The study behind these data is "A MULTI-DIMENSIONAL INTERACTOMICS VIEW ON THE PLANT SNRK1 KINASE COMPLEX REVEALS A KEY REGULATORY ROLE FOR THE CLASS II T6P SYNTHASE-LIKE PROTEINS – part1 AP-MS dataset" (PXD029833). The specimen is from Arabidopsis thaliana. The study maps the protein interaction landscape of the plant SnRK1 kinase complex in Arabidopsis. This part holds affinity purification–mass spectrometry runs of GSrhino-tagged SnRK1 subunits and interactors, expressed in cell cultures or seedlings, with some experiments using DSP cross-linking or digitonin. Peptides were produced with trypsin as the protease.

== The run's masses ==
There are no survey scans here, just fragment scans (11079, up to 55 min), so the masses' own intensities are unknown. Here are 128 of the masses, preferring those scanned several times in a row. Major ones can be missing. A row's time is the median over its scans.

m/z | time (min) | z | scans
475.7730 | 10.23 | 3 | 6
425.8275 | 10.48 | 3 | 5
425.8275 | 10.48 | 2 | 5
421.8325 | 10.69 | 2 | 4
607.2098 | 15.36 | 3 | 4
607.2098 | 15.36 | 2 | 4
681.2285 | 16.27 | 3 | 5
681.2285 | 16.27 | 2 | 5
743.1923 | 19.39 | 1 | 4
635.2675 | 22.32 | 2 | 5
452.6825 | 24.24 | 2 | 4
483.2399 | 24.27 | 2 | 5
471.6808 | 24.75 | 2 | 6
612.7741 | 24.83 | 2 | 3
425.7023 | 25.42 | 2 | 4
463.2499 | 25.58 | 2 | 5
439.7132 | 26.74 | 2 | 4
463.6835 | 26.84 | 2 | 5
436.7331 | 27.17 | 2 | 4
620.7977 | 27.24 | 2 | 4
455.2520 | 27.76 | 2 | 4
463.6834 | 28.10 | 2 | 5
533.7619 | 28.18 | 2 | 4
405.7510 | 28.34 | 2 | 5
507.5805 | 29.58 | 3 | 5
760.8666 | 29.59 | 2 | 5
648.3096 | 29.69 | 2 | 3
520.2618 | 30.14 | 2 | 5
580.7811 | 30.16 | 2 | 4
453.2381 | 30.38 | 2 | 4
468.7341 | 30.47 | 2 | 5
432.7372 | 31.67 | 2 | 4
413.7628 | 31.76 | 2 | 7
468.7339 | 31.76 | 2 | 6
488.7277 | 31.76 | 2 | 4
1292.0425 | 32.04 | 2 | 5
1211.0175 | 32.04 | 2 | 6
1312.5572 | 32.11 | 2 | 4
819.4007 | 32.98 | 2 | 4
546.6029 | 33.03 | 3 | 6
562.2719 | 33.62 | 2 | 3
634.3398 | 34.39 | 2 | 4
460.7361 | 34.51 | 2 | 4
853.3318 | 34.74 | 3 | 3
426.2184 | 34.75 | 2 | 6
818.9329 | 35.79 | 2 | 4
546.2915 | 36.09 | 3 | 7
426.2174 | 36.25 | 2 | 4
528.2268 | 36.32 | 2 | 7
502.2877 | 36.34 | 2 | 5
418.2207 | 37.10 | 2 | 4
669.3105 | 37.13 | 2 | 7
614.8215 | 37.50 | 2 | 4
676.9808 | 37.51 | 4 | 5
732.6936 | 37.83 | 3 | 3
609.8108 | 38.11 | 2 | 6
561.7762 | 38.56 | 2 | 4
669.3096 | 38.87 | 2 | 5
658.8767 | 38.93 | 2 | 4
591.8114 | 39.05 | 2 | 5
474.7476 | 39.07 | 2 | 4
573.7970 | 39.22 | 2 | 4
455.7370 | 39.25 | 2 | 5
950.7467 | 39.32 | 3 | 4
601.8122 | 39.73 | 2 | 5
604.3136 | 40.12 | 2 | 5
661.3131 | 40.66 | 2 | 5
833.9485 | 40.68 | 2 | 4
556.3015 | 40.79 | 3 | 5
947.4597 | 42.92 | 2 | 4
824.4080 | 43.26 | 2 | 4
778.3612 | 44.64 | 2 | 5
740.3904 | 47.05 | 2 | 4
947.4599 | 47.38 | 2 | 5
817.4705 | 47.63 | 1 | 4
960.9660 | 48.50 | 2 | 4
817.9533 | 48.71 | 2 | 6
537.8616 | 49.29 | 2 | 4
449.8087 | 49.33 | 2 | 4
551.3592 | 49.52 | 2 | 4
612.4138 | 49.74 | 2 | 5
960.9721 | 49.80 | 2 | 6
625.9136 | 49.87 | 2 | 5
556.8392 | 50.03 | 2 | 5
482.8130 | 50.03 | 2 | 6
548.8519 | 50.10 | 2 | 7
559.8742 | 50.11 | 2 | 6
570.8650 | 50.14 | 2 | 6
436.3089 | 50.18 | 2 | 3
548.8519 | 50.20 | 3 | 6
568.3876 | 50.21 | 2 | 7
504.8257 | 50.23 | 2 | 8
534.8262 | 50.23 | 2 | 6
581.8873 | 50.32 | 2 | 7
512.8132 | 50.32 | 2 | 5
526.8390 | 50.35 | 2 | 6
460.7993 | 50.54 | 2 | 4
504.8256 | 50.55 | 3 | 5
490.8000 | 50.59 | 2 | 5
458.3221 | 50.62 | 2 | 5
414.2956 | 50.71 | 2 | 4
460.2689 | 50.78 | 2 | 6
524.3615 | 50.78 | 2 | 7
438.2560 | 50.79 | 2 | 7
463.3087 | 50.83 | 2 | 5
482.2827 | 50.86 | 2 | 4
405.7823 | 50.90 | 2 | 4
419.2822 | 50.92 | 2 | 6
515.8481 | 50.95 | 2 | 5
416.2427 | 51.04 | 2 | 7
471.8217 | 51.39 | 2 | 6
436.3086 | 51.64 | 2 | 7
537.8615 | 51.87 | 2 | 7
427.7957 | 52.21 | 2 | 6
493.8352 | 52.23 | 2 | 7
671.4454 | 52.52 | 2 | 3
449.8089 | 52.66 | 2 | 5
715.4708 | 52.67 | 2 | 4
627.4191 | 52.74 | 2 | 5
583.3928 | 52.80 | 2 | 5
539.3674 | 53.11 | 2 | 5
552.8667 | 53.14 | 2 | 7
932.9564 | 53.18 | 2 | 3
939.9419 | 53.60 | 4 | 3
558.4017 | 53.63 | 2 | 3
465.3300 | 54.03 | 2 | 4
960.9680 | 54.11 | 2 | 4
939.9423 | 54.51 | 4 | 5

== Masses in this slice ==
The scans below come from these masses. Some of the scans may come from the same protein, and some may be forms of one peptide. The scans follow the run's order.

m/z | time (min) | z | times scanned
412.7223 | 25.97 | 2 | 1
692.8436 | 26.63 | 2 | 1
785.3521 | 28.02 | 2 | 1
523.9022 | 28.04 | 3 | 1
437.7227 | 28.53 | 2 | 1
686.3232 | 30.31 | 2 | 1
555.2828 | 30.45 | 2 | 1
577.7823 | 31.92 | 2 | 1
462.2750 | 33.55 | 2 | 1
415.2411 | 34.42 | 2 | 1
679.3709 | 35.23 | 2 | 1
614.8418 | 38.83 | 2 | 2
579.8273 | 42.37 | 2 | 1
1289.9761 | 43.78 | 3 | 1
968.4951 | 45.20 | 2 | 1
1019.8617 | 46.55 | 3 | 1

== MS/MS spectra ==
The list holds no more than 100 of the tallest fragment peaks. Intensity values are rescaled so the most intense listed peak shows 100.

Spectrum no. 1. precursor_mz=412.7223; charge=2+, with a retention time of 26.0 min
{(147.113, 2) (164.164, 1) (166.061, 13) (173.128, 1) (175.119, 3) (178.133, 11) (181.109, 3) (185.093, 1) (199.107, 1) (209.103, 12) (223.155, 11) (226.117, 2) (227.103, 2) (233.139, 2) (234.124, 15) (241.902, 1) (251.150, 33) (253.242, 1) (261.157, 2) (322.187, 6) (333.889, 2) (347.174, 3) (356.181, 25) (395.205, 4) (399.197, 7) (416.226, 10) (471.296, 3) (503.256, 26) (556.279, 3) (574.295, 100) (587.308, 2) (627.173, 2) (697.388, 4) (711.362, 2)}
Sequence: LHASPSGR
Probability: 0.99
Source protein: Protein TONNEAU 1a (TON1A, Q9FQ25) (or a close relative)
Explained peaks:
* 175.119 = y1
* 181.109 = internal-HA-CO
* 185.093 = internal-SP
* 209.103 = internal-HA
* 223.155 = a2
* 233.139 = b2-H2O
* 251.150 = b2
* 322.187 = b3
* 347.174 = y7-H2O²⁺
* 356.181 = y7²⁺
* 399.197 = y4-NH3
* 416.226 = y4
* 503.256 = y5
* 556.279 = y6-H2O
* 574.295 = y6

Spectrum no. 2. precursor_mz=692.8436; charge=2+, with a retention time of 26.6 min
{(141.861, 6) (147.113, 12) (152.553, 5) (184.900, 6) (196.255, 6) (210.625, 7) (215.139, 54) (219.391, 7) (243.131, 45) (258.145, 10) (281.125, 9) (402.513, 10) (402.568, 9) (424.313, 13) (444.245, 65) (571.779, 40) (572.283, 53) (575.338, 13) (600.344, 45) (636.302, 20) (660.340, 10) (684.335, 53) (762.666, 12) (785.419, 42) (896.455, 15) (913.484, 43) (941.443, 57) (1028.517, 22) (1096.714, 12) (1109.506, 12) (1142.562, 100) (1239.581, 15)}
Sequence: LENDQNARPAEK
Probability: 0.99
Source protein: N(6)-adenosine-methyltransferase MT-A70-like (MTA, O82486)
Explained peaks:
* 147.113 = y1
* 215.139 = a2
* 243.131 = b2
* 258.145 = y2-H2O
* 444.245 = y4
* 571.779 = y10²⁺
* 572.283 = y10²⁺ isotope
* 600.344 = y5
* 636.302 = y11²⁺
* 684.335 = parent-NH3²⁺
* 785.419 = y7
* 896.455 = y8-NH3
* 913.484 = y8
* 941.443 = b8
* 1028.517 = y9
* 1142.562 = y10

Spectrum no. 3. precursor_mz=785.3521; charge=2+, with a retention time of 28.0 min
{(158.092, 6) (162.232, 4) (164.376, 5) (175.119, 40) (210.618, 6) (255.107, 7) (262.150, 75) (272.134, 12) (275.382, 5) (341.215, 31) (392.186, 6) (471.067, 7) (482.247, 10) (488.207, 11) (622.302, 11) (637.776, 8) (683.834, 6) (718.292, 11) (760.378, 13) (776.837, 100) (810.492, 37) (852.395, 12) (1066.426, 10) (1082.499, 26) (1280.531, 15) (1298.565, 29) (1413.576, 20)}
Sequence: RDSETESSSSLESR
Probability: 0.99
Source protein: Protein TONNEAU 1a (TON1A, Q9FQ25)
Explained peaks:
* 158.092 = y1-NH3
* 175.119 = y1
* 255.107 = b2-NH3
* 262.150 = y2
* 272.134 = b2
* 488.207 = b4
* 718.292 = b6
* 776.837 = parent-NH3²⁺
* 852.395 = y8
* 1066.426 = b10
* 1082.499 = y10
* 1298.565 = y12
* 1413.576 = y13

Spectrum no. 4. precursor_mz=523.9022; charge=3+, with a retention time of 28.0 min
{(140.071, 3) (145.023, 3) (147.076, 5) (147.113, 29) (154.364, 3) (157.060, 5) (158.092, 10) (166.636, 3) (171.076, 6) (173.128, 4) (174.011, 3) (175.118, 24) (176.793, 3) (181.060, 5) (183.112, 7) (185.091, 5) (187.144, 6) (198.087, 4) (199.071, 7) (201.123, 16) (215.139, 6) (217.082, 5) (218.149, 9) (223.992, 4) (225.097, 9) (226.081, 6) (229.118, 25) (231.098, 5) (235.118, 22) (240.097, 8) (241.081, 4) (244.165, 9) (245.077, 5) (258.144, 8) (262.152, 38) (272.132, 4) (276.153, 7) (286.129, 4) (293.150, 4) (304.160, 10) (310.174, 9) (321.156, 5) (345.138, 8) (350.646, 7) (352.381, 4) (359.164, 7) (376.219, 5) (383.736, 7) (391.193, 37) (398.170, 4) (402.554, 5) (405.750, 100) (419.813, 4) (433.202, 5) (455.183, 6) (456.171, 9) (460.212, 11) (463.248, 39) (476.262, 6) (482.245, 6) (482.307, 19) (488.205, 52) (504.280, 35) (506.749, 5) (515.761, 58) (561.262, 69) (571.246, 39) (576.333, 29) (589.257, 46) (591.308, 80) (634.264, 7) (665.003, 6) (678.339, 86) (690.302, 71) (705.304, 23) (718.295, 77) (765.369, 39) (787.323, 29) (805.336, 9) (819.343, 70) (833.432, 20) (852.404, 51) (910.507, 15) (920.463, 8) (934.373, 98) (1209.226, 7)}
Same neutral mass as scan 3, in a different charge state and at about the same time. Recurring here: scan 3's b2, b4, b6, y1, y2 and y8.
Sequence: RDSETESSSSLESR
Probability: 0.99
Source protein: Protein TONNEAU 1a (TON1A, Q9FQ25)
Explained peaks:
* 158.092 = y1-NH3
* 173.128 = internal-SL-CO
* 175.118 = y1
* 183.112 = internal-SL-H2O
* 199.071 = internal-SE-H2O
* 201.123 = internal-SL
* 217.082 = internal-SE
* 231.098 = internal-ET
* 262.152 = y2
* 272.132 = b2
* 286.129 = b5-H2O²⁺
* 350.646 = b6-H2O²⁺
* 359.164 = b3
* 391.193 = y3
* 460.212 = a4
* 488.205 = b4
* 504.280 = y4
* 561.262 = a5
* 571.246 = b5-H2O
* 589.257 = b5
* 591.308 = y5
* 678.339 = y6
* 690.302 = a6
* 718.295 = b6
* 765.369 = y7
* 787.323 = b7-H2O
* 805.336 = b7
* 852.404 = y8
Probable second peptide in the scan: QSEQLSSAAK [z=2] - y1 147.113, y2 218.149, b3 345.138, y4 376.219, y5 463.248, y6 576.333, y8 833.432, y9 920.463

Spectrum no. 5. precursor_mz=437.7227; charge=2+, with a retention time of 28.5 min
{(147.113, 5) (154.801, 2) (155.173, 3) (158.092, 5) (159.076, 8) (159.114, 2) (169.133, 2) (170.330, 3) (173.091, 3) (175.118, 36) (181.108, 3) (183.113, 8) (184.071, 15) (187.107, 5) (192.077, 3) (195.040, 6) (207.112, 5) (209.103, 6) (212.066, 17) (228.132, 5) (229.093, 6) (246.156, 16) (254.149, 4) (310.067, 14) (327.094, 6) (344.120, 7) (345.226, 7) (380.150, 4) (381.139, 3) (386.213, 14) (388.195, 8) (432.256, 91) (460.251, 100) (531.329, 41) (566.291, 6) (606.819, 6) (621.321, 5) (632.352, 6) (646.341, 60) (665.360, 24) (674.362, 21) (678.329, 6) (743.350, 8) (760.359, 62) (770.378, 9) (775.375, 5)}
Sequence: NNDVSVAR
Probability: 0.99
Source protein: Protein ESSENTIAL FOR POTEXVIRUS ACCUMULATION 1 (EXA1, Q9FMM3)
Explained peaks:
* 158.092 = y1-NH3
* 159.114 = internal-VS-CO
* 175.118 = y1
* 187.107 = internal-VS
* 212.066 = b2-NH3
* 229.093 = b2
* 246.156 = y2
* 327.094 = b3-NH3
* 344.120 = b3
* 345.226 = y3
* 432.256 = y4
* 531.329 = y5

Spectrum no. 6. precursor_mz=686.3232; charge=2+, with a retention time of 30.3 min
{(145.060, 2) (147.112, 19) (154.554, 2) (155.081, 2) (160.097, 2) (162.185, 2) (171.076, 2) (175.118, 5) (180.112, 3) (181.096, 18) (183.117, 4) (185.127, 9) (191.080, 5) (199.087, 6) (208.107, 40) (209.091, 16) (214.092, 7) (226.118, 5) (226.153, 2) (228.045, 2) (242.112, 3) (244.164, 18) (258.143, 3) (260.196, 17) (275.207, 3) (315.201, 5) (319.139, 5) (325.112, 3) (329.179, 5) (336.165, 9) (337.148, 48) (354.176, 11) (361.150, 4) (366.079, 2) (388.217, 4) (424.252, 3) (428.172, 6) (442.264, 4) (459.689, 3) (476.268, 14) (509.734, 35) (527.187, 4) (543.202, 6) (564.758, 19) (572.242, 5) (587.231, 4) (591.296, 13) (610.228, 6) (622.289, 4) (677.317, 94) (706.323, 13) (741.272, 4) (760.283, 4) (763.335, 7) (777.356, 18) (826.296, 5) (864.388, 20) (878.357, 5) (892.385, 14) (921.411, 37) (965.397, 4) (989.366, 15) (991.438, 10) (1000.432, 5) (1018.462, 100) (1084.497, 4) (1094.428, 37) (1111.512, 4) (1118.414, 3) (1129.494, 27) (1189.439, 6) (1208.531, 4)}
Sequence: QPQPGSADDSEIK
Probability: 0.99
Source protein: a variant or close relative of Protein ESSENTIAL FOR POTEXVIRUS ACCUMULATION 1 (EXA1, Q9FMM3)
Explained peaks:
* 145.060 = internal-GS
* 147.112 = y1
* 155.081 = internal-PG
* 208.107 = b2-H2O
* 209.091 = b2-NH3
* 226.118 = b2
* 242.112 = internal-PGS
* 260.196 = y2
* 336.165 = b3-H2O
* 337.148 = b3-NH3
* 354.176 = b3
* 428.172 = internal-PGSAD
* 476.268 = y4
* 509.734 = y10²⁺
* 543.202 = internal-PGSADD
* 564.758 = y11-H2O²⁺
* 591.296 = y5
* 622.289 = y12²⁺
* 677.317 = parent-H2O²⁺
* 706.323 = y6
* 763.335 = b8-H2O
* 777.356 = y7
* 864.388 = y8
* 878.357 = b9-H2O
* 921.411 = y9
* 965.397 = b10-H2O
* 1018.462 = y10
* 1094.428 = b11-H2O
* 1129.494 = y11-NH3

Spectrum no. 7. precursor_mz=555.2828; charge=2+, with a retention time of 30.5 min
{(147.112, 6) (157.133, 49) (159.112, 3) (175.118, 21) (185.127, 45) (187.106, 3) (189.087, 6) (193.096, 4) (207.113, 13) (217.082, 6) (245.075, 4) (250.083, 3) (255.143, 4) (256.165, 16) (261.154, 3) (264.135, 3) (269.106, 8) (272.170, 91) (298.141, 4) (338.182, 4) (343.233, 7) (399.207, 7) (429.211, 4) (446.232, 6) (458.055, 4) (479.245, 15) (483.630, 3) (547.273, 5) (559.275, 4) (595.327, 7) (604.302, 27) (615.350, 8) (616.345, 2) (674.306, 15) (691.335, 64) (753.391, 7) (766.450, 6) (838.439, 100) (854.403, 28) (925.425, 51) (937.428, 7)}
Sequence: ALAYSGTANNK
Probability: 0.99
Source protein: 26S proteasome non-ATPase regulatory subunit 1 homolog A (RPN2A, O48844) (or a close relative)
Explained peaks:
* 147.112 = y1
* 157.133 = a2
* 185.127 = b2
* 256.165 = b3
* 261.154 = y2
* 429.211 = y4-NH3
* 446.232 = y4
* 547.273 = y5
* 604.302 = y6
* 674.306 = y7-NH3
* 691.335 = y7
* 854.403 = y8
* 925.425 = y9

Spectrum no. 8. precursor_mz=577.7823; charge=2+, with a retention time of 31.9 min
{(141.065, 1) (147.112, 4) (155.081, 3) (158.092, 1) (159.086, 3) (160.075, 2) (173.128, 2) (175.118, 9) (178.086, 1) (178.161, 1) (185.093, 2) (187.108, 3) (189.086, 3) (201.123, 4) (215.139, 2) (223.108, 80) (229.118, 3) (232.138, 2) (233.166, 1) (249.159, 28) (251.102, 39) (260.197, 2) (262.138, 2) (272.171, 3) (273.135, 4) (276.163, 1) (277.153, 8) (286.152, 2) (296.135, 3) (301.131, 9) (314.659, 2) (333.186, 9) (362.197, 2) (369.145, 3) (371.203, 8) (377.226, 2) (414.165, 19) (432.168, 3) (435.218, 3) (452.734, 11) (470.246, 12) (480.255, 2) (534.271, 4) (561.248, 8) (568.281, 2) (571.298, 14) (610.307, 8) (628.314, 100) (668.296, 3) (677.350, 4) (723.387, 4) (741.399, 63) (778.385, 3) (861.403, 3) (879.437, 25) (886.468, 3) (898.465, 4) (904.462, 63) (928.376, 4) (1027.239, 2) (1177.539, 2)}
Sequence: SYYLGTHTGR
Probability: 0.99
Source protein: Cullin-3A (CUL3A, Q9ZVH4) (or a close relative)
Explained peaks:
* 158.092 = y1-NH3
* 175.118 = y1
* 223.108 = a2
* 232.138 = y2
* 249.159 = internal-YL-CO
* 251.102 = b2
* 277.153 = internal-YL
* 286.152 = y5²⁺
* 296.135 = internal-GTH
* 314.659 = y6²⁺
* 333.186 = y3
* 362.197 = y7-H2O²⁺
* 371.203 = y7²⁺
* 414.165 = b3
* 452.734 = y8²⁺
* 470.246 = y4
* 534.271 = y9²⁺
* 571.298 = y5
* 610.307 = y6-H2O
* 628.314 = y6
* 723.387 = y7-H2O
* 741.399 = y7
* 904.462 = y8

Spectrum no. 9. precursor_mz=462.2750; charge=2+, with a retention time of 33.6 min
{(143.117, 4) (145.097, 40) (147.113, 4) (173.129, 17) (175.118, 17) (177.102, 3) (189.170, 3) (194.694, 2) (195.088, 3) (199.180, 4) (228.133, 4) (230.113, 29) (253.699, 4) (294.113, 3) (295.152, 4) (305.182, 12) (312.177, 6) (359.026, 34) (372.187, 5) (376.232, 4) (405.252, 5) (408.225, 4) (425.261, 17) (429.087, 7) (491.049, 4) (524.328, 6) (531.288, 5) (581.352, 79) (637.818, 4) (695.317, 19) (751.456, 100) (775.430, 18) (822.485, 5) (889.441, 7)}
Sequence: TAGLGVIHR
Probability: 0.99
Source protein: 26S proteasome non-ATPase regulatory subunit 1 homolog A (RPN2A, O48844) (or a close relative)
Explained peaks:
* 145.097 = a2
* 175.118 = y1
* 228.133 = internal-GLG
* 230.113 = b3
* 295.152 = y2-NH3
* 312.177 = y2
* 376.232 = y7²⁺
* 425.261 = y3
* 524.328 = y4
* 581.352 = y5
* 751.456 = y7

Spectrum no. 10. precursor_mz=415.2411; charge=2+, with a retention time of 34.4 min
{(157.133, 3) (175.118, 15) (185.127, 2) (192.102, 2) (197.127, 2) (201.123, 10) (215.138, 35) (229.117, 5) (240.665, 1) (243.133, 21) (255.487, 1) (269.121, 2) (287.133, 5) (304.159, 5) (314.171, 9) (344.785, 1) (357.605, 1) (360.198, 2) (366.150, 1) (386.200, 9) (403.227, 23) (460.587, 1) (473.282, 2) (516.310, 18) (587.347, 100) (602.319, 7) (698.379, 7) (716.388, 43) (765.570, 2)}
Sequence: LEAIVER
Probability: 0.99
Source protein: 26S proteasome non-ATPase regulatory subunit 1 homolog A (RPN2A, O48844)
Explained peaks:
* 157.133 = internal-AI-CO
* 175.118 = y1
* 185.127 = internal-AI
* 201.123 = internal-VE-CO
* 215.138 = a2
* 229.117 = internal-VE
* 243.133 = b2
* 287.133 = y2-NH3
* 304.159 = y2
* 314.171 = b3
* 386.200 = y3-NH3
* 403.227 = y3
* 516.310 = y4
* 587.347 = y5
* 698.379 = y6-H2O
* 716.388 = y6

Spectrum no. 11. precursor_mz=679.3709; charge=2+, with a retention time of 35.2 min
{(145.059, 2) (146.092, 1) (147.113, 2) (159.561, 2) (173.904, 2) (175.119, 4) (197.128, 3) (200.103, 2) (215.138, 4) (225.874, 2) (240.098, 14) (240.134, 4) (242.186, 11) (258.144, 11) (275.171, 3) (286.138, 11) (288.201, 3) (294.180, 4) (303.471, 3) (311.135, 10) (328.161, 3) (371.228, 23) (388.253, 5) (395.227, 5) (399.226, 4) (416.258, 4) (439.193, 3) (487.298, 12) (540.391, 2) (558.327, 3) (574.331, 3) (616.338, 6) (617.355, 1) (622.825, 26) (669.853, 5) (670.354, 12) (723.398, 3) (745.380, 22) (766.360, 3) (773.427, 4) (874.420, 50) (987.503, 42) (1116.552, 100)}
Sequence: IKEIEEEAGALR
Probability: 0.99
Source protein: Polyadenylate-binding protein 1 (PABN1, Q93VI4)
Explained peaks:
* 175.119 = y1
* 200.103 = internal-AGA
* 240.134 = internal-KE-H2O
* 242.186 = b2
* 258.144 = internal-KE
* 288.201 = y2
* 371.228 = b3
* 416.258 = y4
* 487.298 = y5
* 616.338 = y6
* 622.825 = y11²⁺
* 670.354 = parent-H2O²⁺
* 745.380 = y7
* 874.420 = y8
* 987.503 = y9
* 1116.552 = y10

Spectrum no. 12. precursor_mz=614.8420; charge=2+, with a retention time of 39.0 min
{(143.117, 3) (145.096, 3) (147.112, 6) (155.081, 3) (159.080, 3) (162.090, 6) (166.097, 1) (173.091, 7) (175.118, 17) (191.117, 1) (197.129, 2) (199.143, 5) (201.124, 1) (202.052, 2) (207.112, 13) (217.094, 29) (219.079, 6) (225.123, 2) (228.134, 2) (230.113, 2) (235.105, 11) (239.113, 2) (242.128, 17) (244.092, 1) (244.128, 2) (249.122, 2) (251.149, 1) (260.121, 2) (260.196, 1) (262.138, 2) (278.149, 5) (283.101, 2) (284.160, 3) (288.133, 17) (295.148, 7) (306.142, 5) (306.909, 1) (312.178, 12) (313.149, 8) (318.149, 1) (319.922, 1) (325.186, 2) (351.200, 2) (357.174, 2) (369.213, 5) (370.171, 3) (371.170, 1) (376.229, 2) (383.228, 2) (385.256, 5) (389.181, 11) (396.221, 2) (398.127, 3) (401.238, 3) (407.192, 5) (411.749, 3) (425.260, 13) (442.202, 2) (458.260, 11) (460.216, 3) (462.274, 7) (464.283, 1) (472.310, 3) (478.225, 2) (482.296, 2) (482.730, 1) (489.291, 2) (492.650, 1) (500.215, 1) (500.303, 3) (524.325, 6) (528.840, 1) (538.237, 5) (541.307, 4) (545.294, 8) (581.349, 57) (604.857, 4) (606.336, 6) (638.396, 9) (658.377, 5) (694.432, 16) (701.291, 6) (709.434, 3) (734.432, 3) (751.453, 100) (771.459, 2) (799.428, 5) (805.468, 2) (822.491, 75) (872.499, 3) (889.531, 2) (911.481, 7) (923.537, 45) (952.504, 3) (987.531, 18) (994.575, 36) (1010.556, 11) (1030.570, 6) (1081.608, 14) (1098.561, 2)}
Relative to scan 9, this peptide measures about 305.13 Da heavier. Recurring here: scan 9's y1, y2, y3, y4, y5, y7 and y7²⁺.
Sequence: FSATAGLGVIHR
Probability: 0.99
Source protein: 26S proteasome non-ATPase regulatory subunit 1 homolog A (RPN2A, O48844) (or a close relative)
Explained peaks:
* 145.096 = internal-AT-CO
* 155.081 = internal-AT-H2O
* 173.091 = internal-AT
* 175.118 = y1
* 207.112 = a2
* 217.094 = b2-H2O
* 228.134 = internal-GLG
* 230.113 = internal-TAG
* 235.105 = b2
* 244.128 = internal-ATA
* 251.149 = internal-IH
* 260.121 = internal-SAT
* 278.149 = a3
* 288.133 = b3-H2O
* 295.148 = y2-NH3
* 306.142 = b3
* 312.178 = y2
* 376.229 = y7²⁺
* 389.181 = b4-H2O
* 407.192 = b4
* 411.749 = y8²⁺
* 425.260 = y3
* 460.216 = b5-H2O
* 462.274 = y9²⁺
* 478.225 = b5
* 524.325 = y4
* 541.307 = y11²⁺
* 581.349 = y5
* 694.432 = y6
* 734.432 = y7-NH3
* 751.453 = y7
* 805.468 = y8-NH3
* 822.491 = y8
* 923.537 = y9
* 994.575 = y10
* 1081.608 = y11

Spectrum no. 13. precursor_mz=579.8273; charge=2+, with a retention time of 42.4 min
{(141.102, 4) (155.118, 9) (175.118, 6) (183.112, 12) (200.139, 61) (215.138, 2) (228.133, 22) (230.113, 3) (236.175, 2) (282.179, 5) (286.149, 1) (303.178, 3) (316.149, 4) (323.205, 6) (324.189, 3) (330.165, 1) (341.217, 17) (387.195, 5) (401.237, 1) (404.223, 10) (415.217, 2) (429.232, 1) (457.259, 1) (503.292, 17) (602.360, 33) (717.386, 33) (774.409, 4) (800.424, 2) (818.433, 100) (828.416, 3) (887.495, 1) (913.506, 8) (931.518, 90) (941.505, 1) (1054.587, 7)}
Sequence: QVIESNIVTR
Probability: 0.80
Source protein: hypothetical protein (AT9943_LOCUS20459, A0A7G2FBC9), if the peptide is right
Explained peaks:
* 175.118 = y1
* 200.139 = a2
* 228.133 = b2
* 323.205 = b3-H2O
* 324.189 = b3-NH3
* 330.165 = internal-IES
* 341.217 = b3
* 429.232 = internal-VIES
* 457.259 = y8-H2O²⁺
* 602.360 = y5
* 800.424 = y7-H2O
* 818.433 = y7
* 913.506 = y8-H2O
* 931.518 = y8

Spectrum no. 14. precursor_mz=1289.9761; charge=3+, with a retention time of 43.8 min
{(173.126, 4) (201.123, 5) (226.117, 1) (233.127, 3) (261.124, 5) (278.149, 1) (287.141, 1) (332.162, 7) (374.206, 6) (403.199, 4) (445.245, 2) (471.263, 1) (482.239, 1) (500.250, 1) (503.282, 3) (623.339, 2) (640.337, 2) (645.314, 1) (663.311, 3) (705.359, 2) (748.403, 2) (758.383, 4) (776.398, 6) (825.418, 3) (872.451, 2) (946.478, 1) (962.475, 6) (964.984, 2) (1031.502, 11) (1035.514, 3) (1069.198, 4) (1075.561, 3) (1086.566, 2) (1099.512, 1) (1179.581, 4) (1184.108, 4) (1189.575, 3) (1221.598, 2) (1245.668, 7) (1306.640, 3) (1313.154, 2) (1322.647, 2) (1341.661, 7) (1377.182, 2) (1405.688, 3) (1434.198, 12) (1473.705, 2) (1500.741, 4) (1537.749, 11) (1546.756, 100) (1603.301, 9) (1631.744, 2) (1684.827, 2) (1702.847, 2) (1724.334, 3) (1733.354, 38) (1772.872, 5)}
Sequence: SLMAPYLPQGGAGGGGSPYSEGGALYALGLIHANHGEGIK
Probability: 0.90
Source protein: 26S proteasome non-ATPase regulatory subunit 1 homolog A (RPN2A, O48844) (or a close relative)
Explained peaks:
* 173.126 = a2
* 201.123 = b2
* 226.117 = internal-PQ
* 233.127 = internal-PY-CO
* 261.124 = internal-PY
* 332.162 = b3
* 374.206 = internal-PYL
* 403.199 = b4
* 445.245 = internal-APYL
* 482.239 = b5-H2O
* 500.250 = b5
* 503.282 = y5
* 623.339 = y12²⁺
* 640.337 = y6
* 663.311 = b6
* 748.403 = a7
* 758.383 = b7-H2O
* 776.398 = b7
* 825.418 = y8
* 962.475 = y9
* 1075.561 = y10
* 1179.581 = y37³⁺
* 1184.108 = y23²⁺
* 1245.668 = y12
* 1313.154 = y27²⁺
* 1341.661 = y28²⁺
* 1377.182 = y29²⁺
* 1405.688 = y30²⁺
* 1434.198 = y31²⁺
* 1537.749 = y33-H2O²⁺
* 1546.756 = y33²⁺
* 1603.301 = y34²⁺
* 1684.827 = y35²⁺
* 1724.334 = y36-H2O²⁺
* 1733.354 = y36²⁺

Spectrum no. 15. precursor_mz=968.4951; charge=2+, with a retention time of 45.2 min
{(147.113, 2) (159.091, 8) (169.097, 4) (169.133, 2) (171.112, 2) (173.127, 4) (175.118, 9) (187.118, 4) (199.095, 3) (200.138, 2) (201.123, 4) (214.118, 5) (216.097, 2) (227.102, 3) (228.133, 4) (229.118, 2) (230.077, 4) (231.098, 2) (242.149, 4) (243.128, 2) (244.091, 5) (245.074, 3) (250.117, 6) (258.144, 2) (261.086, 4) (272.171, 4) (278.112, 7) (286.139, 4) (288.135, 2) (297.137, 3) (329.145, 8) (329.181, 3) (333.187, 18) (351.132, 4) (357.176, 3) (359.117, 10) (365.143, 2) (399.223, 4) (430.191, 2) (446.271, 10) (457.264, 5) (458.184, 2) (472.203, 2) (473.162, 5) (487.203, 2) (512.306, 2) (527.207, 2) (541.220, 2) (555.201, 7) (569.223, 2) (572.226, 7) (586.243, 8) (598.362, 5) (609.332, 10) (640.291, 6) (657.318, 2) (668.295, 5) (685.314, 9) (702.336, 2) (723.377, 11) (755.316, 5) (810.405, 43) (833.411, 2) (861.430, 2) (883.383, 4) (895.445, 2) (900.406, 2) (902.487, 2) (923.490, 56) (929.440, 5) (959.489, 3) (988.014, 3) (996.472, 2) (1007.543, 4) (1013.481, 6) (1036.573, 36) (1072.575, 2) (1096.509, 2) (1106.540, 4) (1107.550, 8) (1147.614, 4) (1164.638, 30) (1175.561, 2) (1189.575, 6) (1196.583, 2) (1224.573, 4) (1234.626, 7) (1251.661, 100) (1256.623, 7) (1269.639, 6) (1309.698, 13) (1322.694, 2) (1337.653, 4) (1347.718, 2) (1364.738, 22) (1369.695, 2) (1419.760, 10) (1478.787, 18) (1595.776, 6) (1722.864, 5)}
Sequence: VNDENLSQILSNYLGTR
Probability: 0.99
Source protein: Protein DEFECTIVE IN MERISTEM SILENCING 3 (DMS3, Q94A79)
Explained peaks:
* 171.112 = internal-LG
* 173.127 = internal-LS-CO
* 175.118 = y1
* 200.138 = internal-NL-CO
* 201.123 = internal-LS
* 214.118 = b2
* 216.097 = internal-SQ
* 228.133 = internal-NL
* 230.077 = internal-ND
* 242.149 = internal-QI
* 244.091 = internal-EN
* 245.074 = internal-DE
* 250.117 = internal-NY-CO
* 278.112 = internal-NY
* 329.145 = b3
* 329.181 = internal-LSQ
* 333.187 = y3
* 357.176 = internal-ENL
* 359.117 = internal-NDE
* 365.143 = internal-SNY
* 430.191 = a4
* 446.271 = y4
* 458.184 = b4
* 472.203 = internal-DENL
* 473.162 = internal-NDEN
* 555.201 = b5-NH3
* 572.226 = b5
* 609.332 = y5
* 657.318 = a6
* 668.295 = b6-NH3
* 685.314 = b6
* 723.377 = y6
* 755.316 = b7-NH3
* 810.405 = y7
* 883.383 = b8-NH3
* 900.406 = b8
* 923.490 = y8
* 959.489 = parent-H2O²⁺
* 996.472 = b9-NH3
* 1013.481 = b9
* 1036.573 = y9
* 1147.614 = y10-NH3
* 1164.638 = y10
* 1196.583 = b11-NH3
* 1234.626 = y11-NH3
* 1251.661 = y11
* 1347.718 = y12-NH3
* 1364.738 = y12
* 1478.787 = y13
* 1722.864 = y15

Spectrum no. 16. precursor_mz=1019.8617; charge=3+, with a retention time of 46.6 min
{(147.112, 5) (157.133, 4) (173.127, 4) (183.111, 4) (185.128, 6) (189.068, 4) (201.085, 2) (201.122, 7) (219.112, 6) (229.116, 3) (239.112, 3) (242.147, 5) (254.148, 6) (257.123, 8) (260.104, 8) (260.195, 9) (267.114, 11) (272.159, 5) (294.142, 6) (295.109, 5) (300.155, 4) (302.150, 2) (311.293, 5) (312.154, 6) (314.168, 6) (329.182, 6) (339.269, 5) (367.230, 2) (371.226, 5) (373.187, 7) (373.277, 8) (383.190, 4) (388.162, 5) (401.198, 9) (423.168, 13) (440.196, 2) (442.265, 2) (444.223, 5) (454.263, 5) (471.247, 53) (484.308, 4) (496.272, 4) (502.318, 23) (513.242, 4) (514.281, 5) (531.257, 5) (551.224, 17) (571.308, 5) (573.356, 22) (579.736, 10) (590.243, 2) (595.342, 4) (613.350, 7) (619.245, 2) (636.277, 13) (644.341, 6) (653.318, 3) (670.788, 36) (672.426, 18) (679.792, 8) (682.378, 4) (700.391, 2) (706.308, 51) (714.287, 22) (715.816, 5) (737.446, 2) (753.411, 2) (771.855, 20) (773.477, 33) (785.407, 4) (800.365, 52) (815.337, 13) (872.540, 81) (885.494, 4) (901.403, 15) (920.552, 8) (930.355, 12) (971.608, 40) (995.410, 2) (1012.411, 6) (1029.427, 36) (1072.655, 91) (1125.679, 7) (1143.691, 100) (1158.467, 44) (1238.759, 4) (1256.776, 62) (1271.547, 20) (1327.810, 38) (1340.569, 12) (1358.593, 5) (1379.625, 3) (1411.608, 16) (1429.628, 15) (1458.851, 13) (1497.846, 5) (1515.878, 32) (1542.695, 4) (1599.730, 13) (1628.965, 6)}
Sequence: YMQQYTDVELSALGMAIATVVTVAEILK
Probability: 0.90
Source protein: Alba DNA/RNA-binding protein (IRP5, Q9LP53)
Explained peaks:
* 147.112 = y1
* 157.133 = internal-AL-CO
* 173.127 = internal-LS-CO
* 183.111 = internal-LS-H2O
* 185.128 = internal-AL
* 189.068 = internal-GM
* 201.085 = internal-AE
* 201.122 = internal-LS
* 229.116 = internal-VE
* 242.147 = internal-ALG
* 254.148 = internal-LSA-H2O
* 257.123 = internal-QQ
* 260.104 = internal-MQ
* 260.195 = y2
* 267.114 = a2
* 272.159 = internal-LSA
* 295.109 = b2
* 300.155 = internal-VAE
* 302.150 = internal-LGM
* 314.168 = internal-AEI
* 329.182 = internal-SALG
* 371.226 = internal-ATVV
* 373.187 = internal-ALGM
* 373.277 = y3
* 388.162 = internal-MQQ
* 401.198 = internal-ELSA
* 423.168 = b3
* 484.308 = y4-H2O
* 502.318 = y4
* 551.224 = b4
* 573.356 = y5
* 672.426 = y6
* 714.287 = b5
* 773.477 = y7
* 815.337 = b6
* 872.540 = y8
* 885.494 = y18-NH3²⁺
* 930.355 = b7
* 971.608 = y9
* 1012.411 = b8-NH3
* 1029.427 = b8
* 1072.655 = y10
* 1125.679 = y11-H2O
* 1143.691 = y11
* 1158.467 = b9
* 1238.759 = y12-H2O
* 1256.776 = y12
* 1271.547 = b10
* 1327.810 = y13
* 1340.569 = b11-H2O
* 1358.593 = b11
* 1411.608 = b12-H2O
* 1429.628 = b12
* 1458.851 = y14
* 1497.846 = y15-H2O
* 1515.878 = y15
* 1542.695 = b13
* 1599.730 = b14
* 1628.965 = y16

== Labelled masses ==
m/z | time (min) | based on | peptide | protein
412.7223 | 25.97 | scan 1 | LHASPSGR | TON1A (or a close relative)
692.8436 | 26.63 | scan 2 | LENDQNARPAEK | MTA
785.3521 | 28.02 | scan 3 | RDSETESSSSLESR | TON1A
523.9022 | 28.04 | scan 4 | RDSETESSSSLESR | TON1A
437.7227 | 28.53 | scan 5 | NNDVSVAR | EXA1
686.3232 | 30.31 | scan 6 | QPQPGSADDSEIK | a variant or close relative of EXA1
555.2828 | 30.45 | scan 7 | ALAYSGTANNK | RPN2A (or a close relative)
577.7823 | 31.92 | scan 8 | SYYLGTHTGR | CUL3A (or a close relative)
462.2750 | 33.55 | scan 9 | TAGLGVIHR | RPN2A (or a close relative)
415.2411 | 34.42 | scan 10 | LEAIVER | RPN2A
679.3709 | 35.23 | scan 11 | IKEIEEEAGALR | PABN1
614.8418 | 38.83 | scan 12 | FSATAGLGVIHR | RPN2A (or a close relative)
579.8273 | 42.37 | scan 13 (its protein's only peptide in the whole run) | QVIESNIVTR (uncertain) | hypothetical protein (A0A7G2FBC9), if the peptide is right (rests on one peptide)
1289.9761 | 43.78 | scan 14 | SLMAPYLPQGGAGGGGSPYSEGGALYALGLIHANHGEGIK | RPN2A (or a close relative)
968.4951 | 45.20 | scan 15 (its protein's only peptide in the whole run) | VNDENLSQILSNYLGTR | DMS3 (rests on one peptide)
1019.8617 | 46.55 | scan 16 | YMQQYTDVELSALGMAIATVVTVAEILK | IRP5

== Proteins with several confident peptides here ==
- Scans 1, 3 and 4: 2 peptides of Protein TONNEAU 1a (TON1A, Q9FQ25). These scans cover residues 68-75 and 156-169 of its 260 residues. 1 of the peptides could also come from a close relative.
- Scans 5 and 6: 2 peptides of Protein ESSENTIAL FOR POTEXVIRUS ACCUMULATION 1 (EXA1, Q9FMM3) or of its close relatives.
- Scans 7, 9, 10, 12 and 14: 5 peptides of 26S proteasome non-ATPase regulatory subunit 1 homolog A (RPN2A, O48844). These scans cover residues 134-140, 411-422, 430-469 and 597-607 of its 1004 residues. 4 of the peptides could also come from a close relative.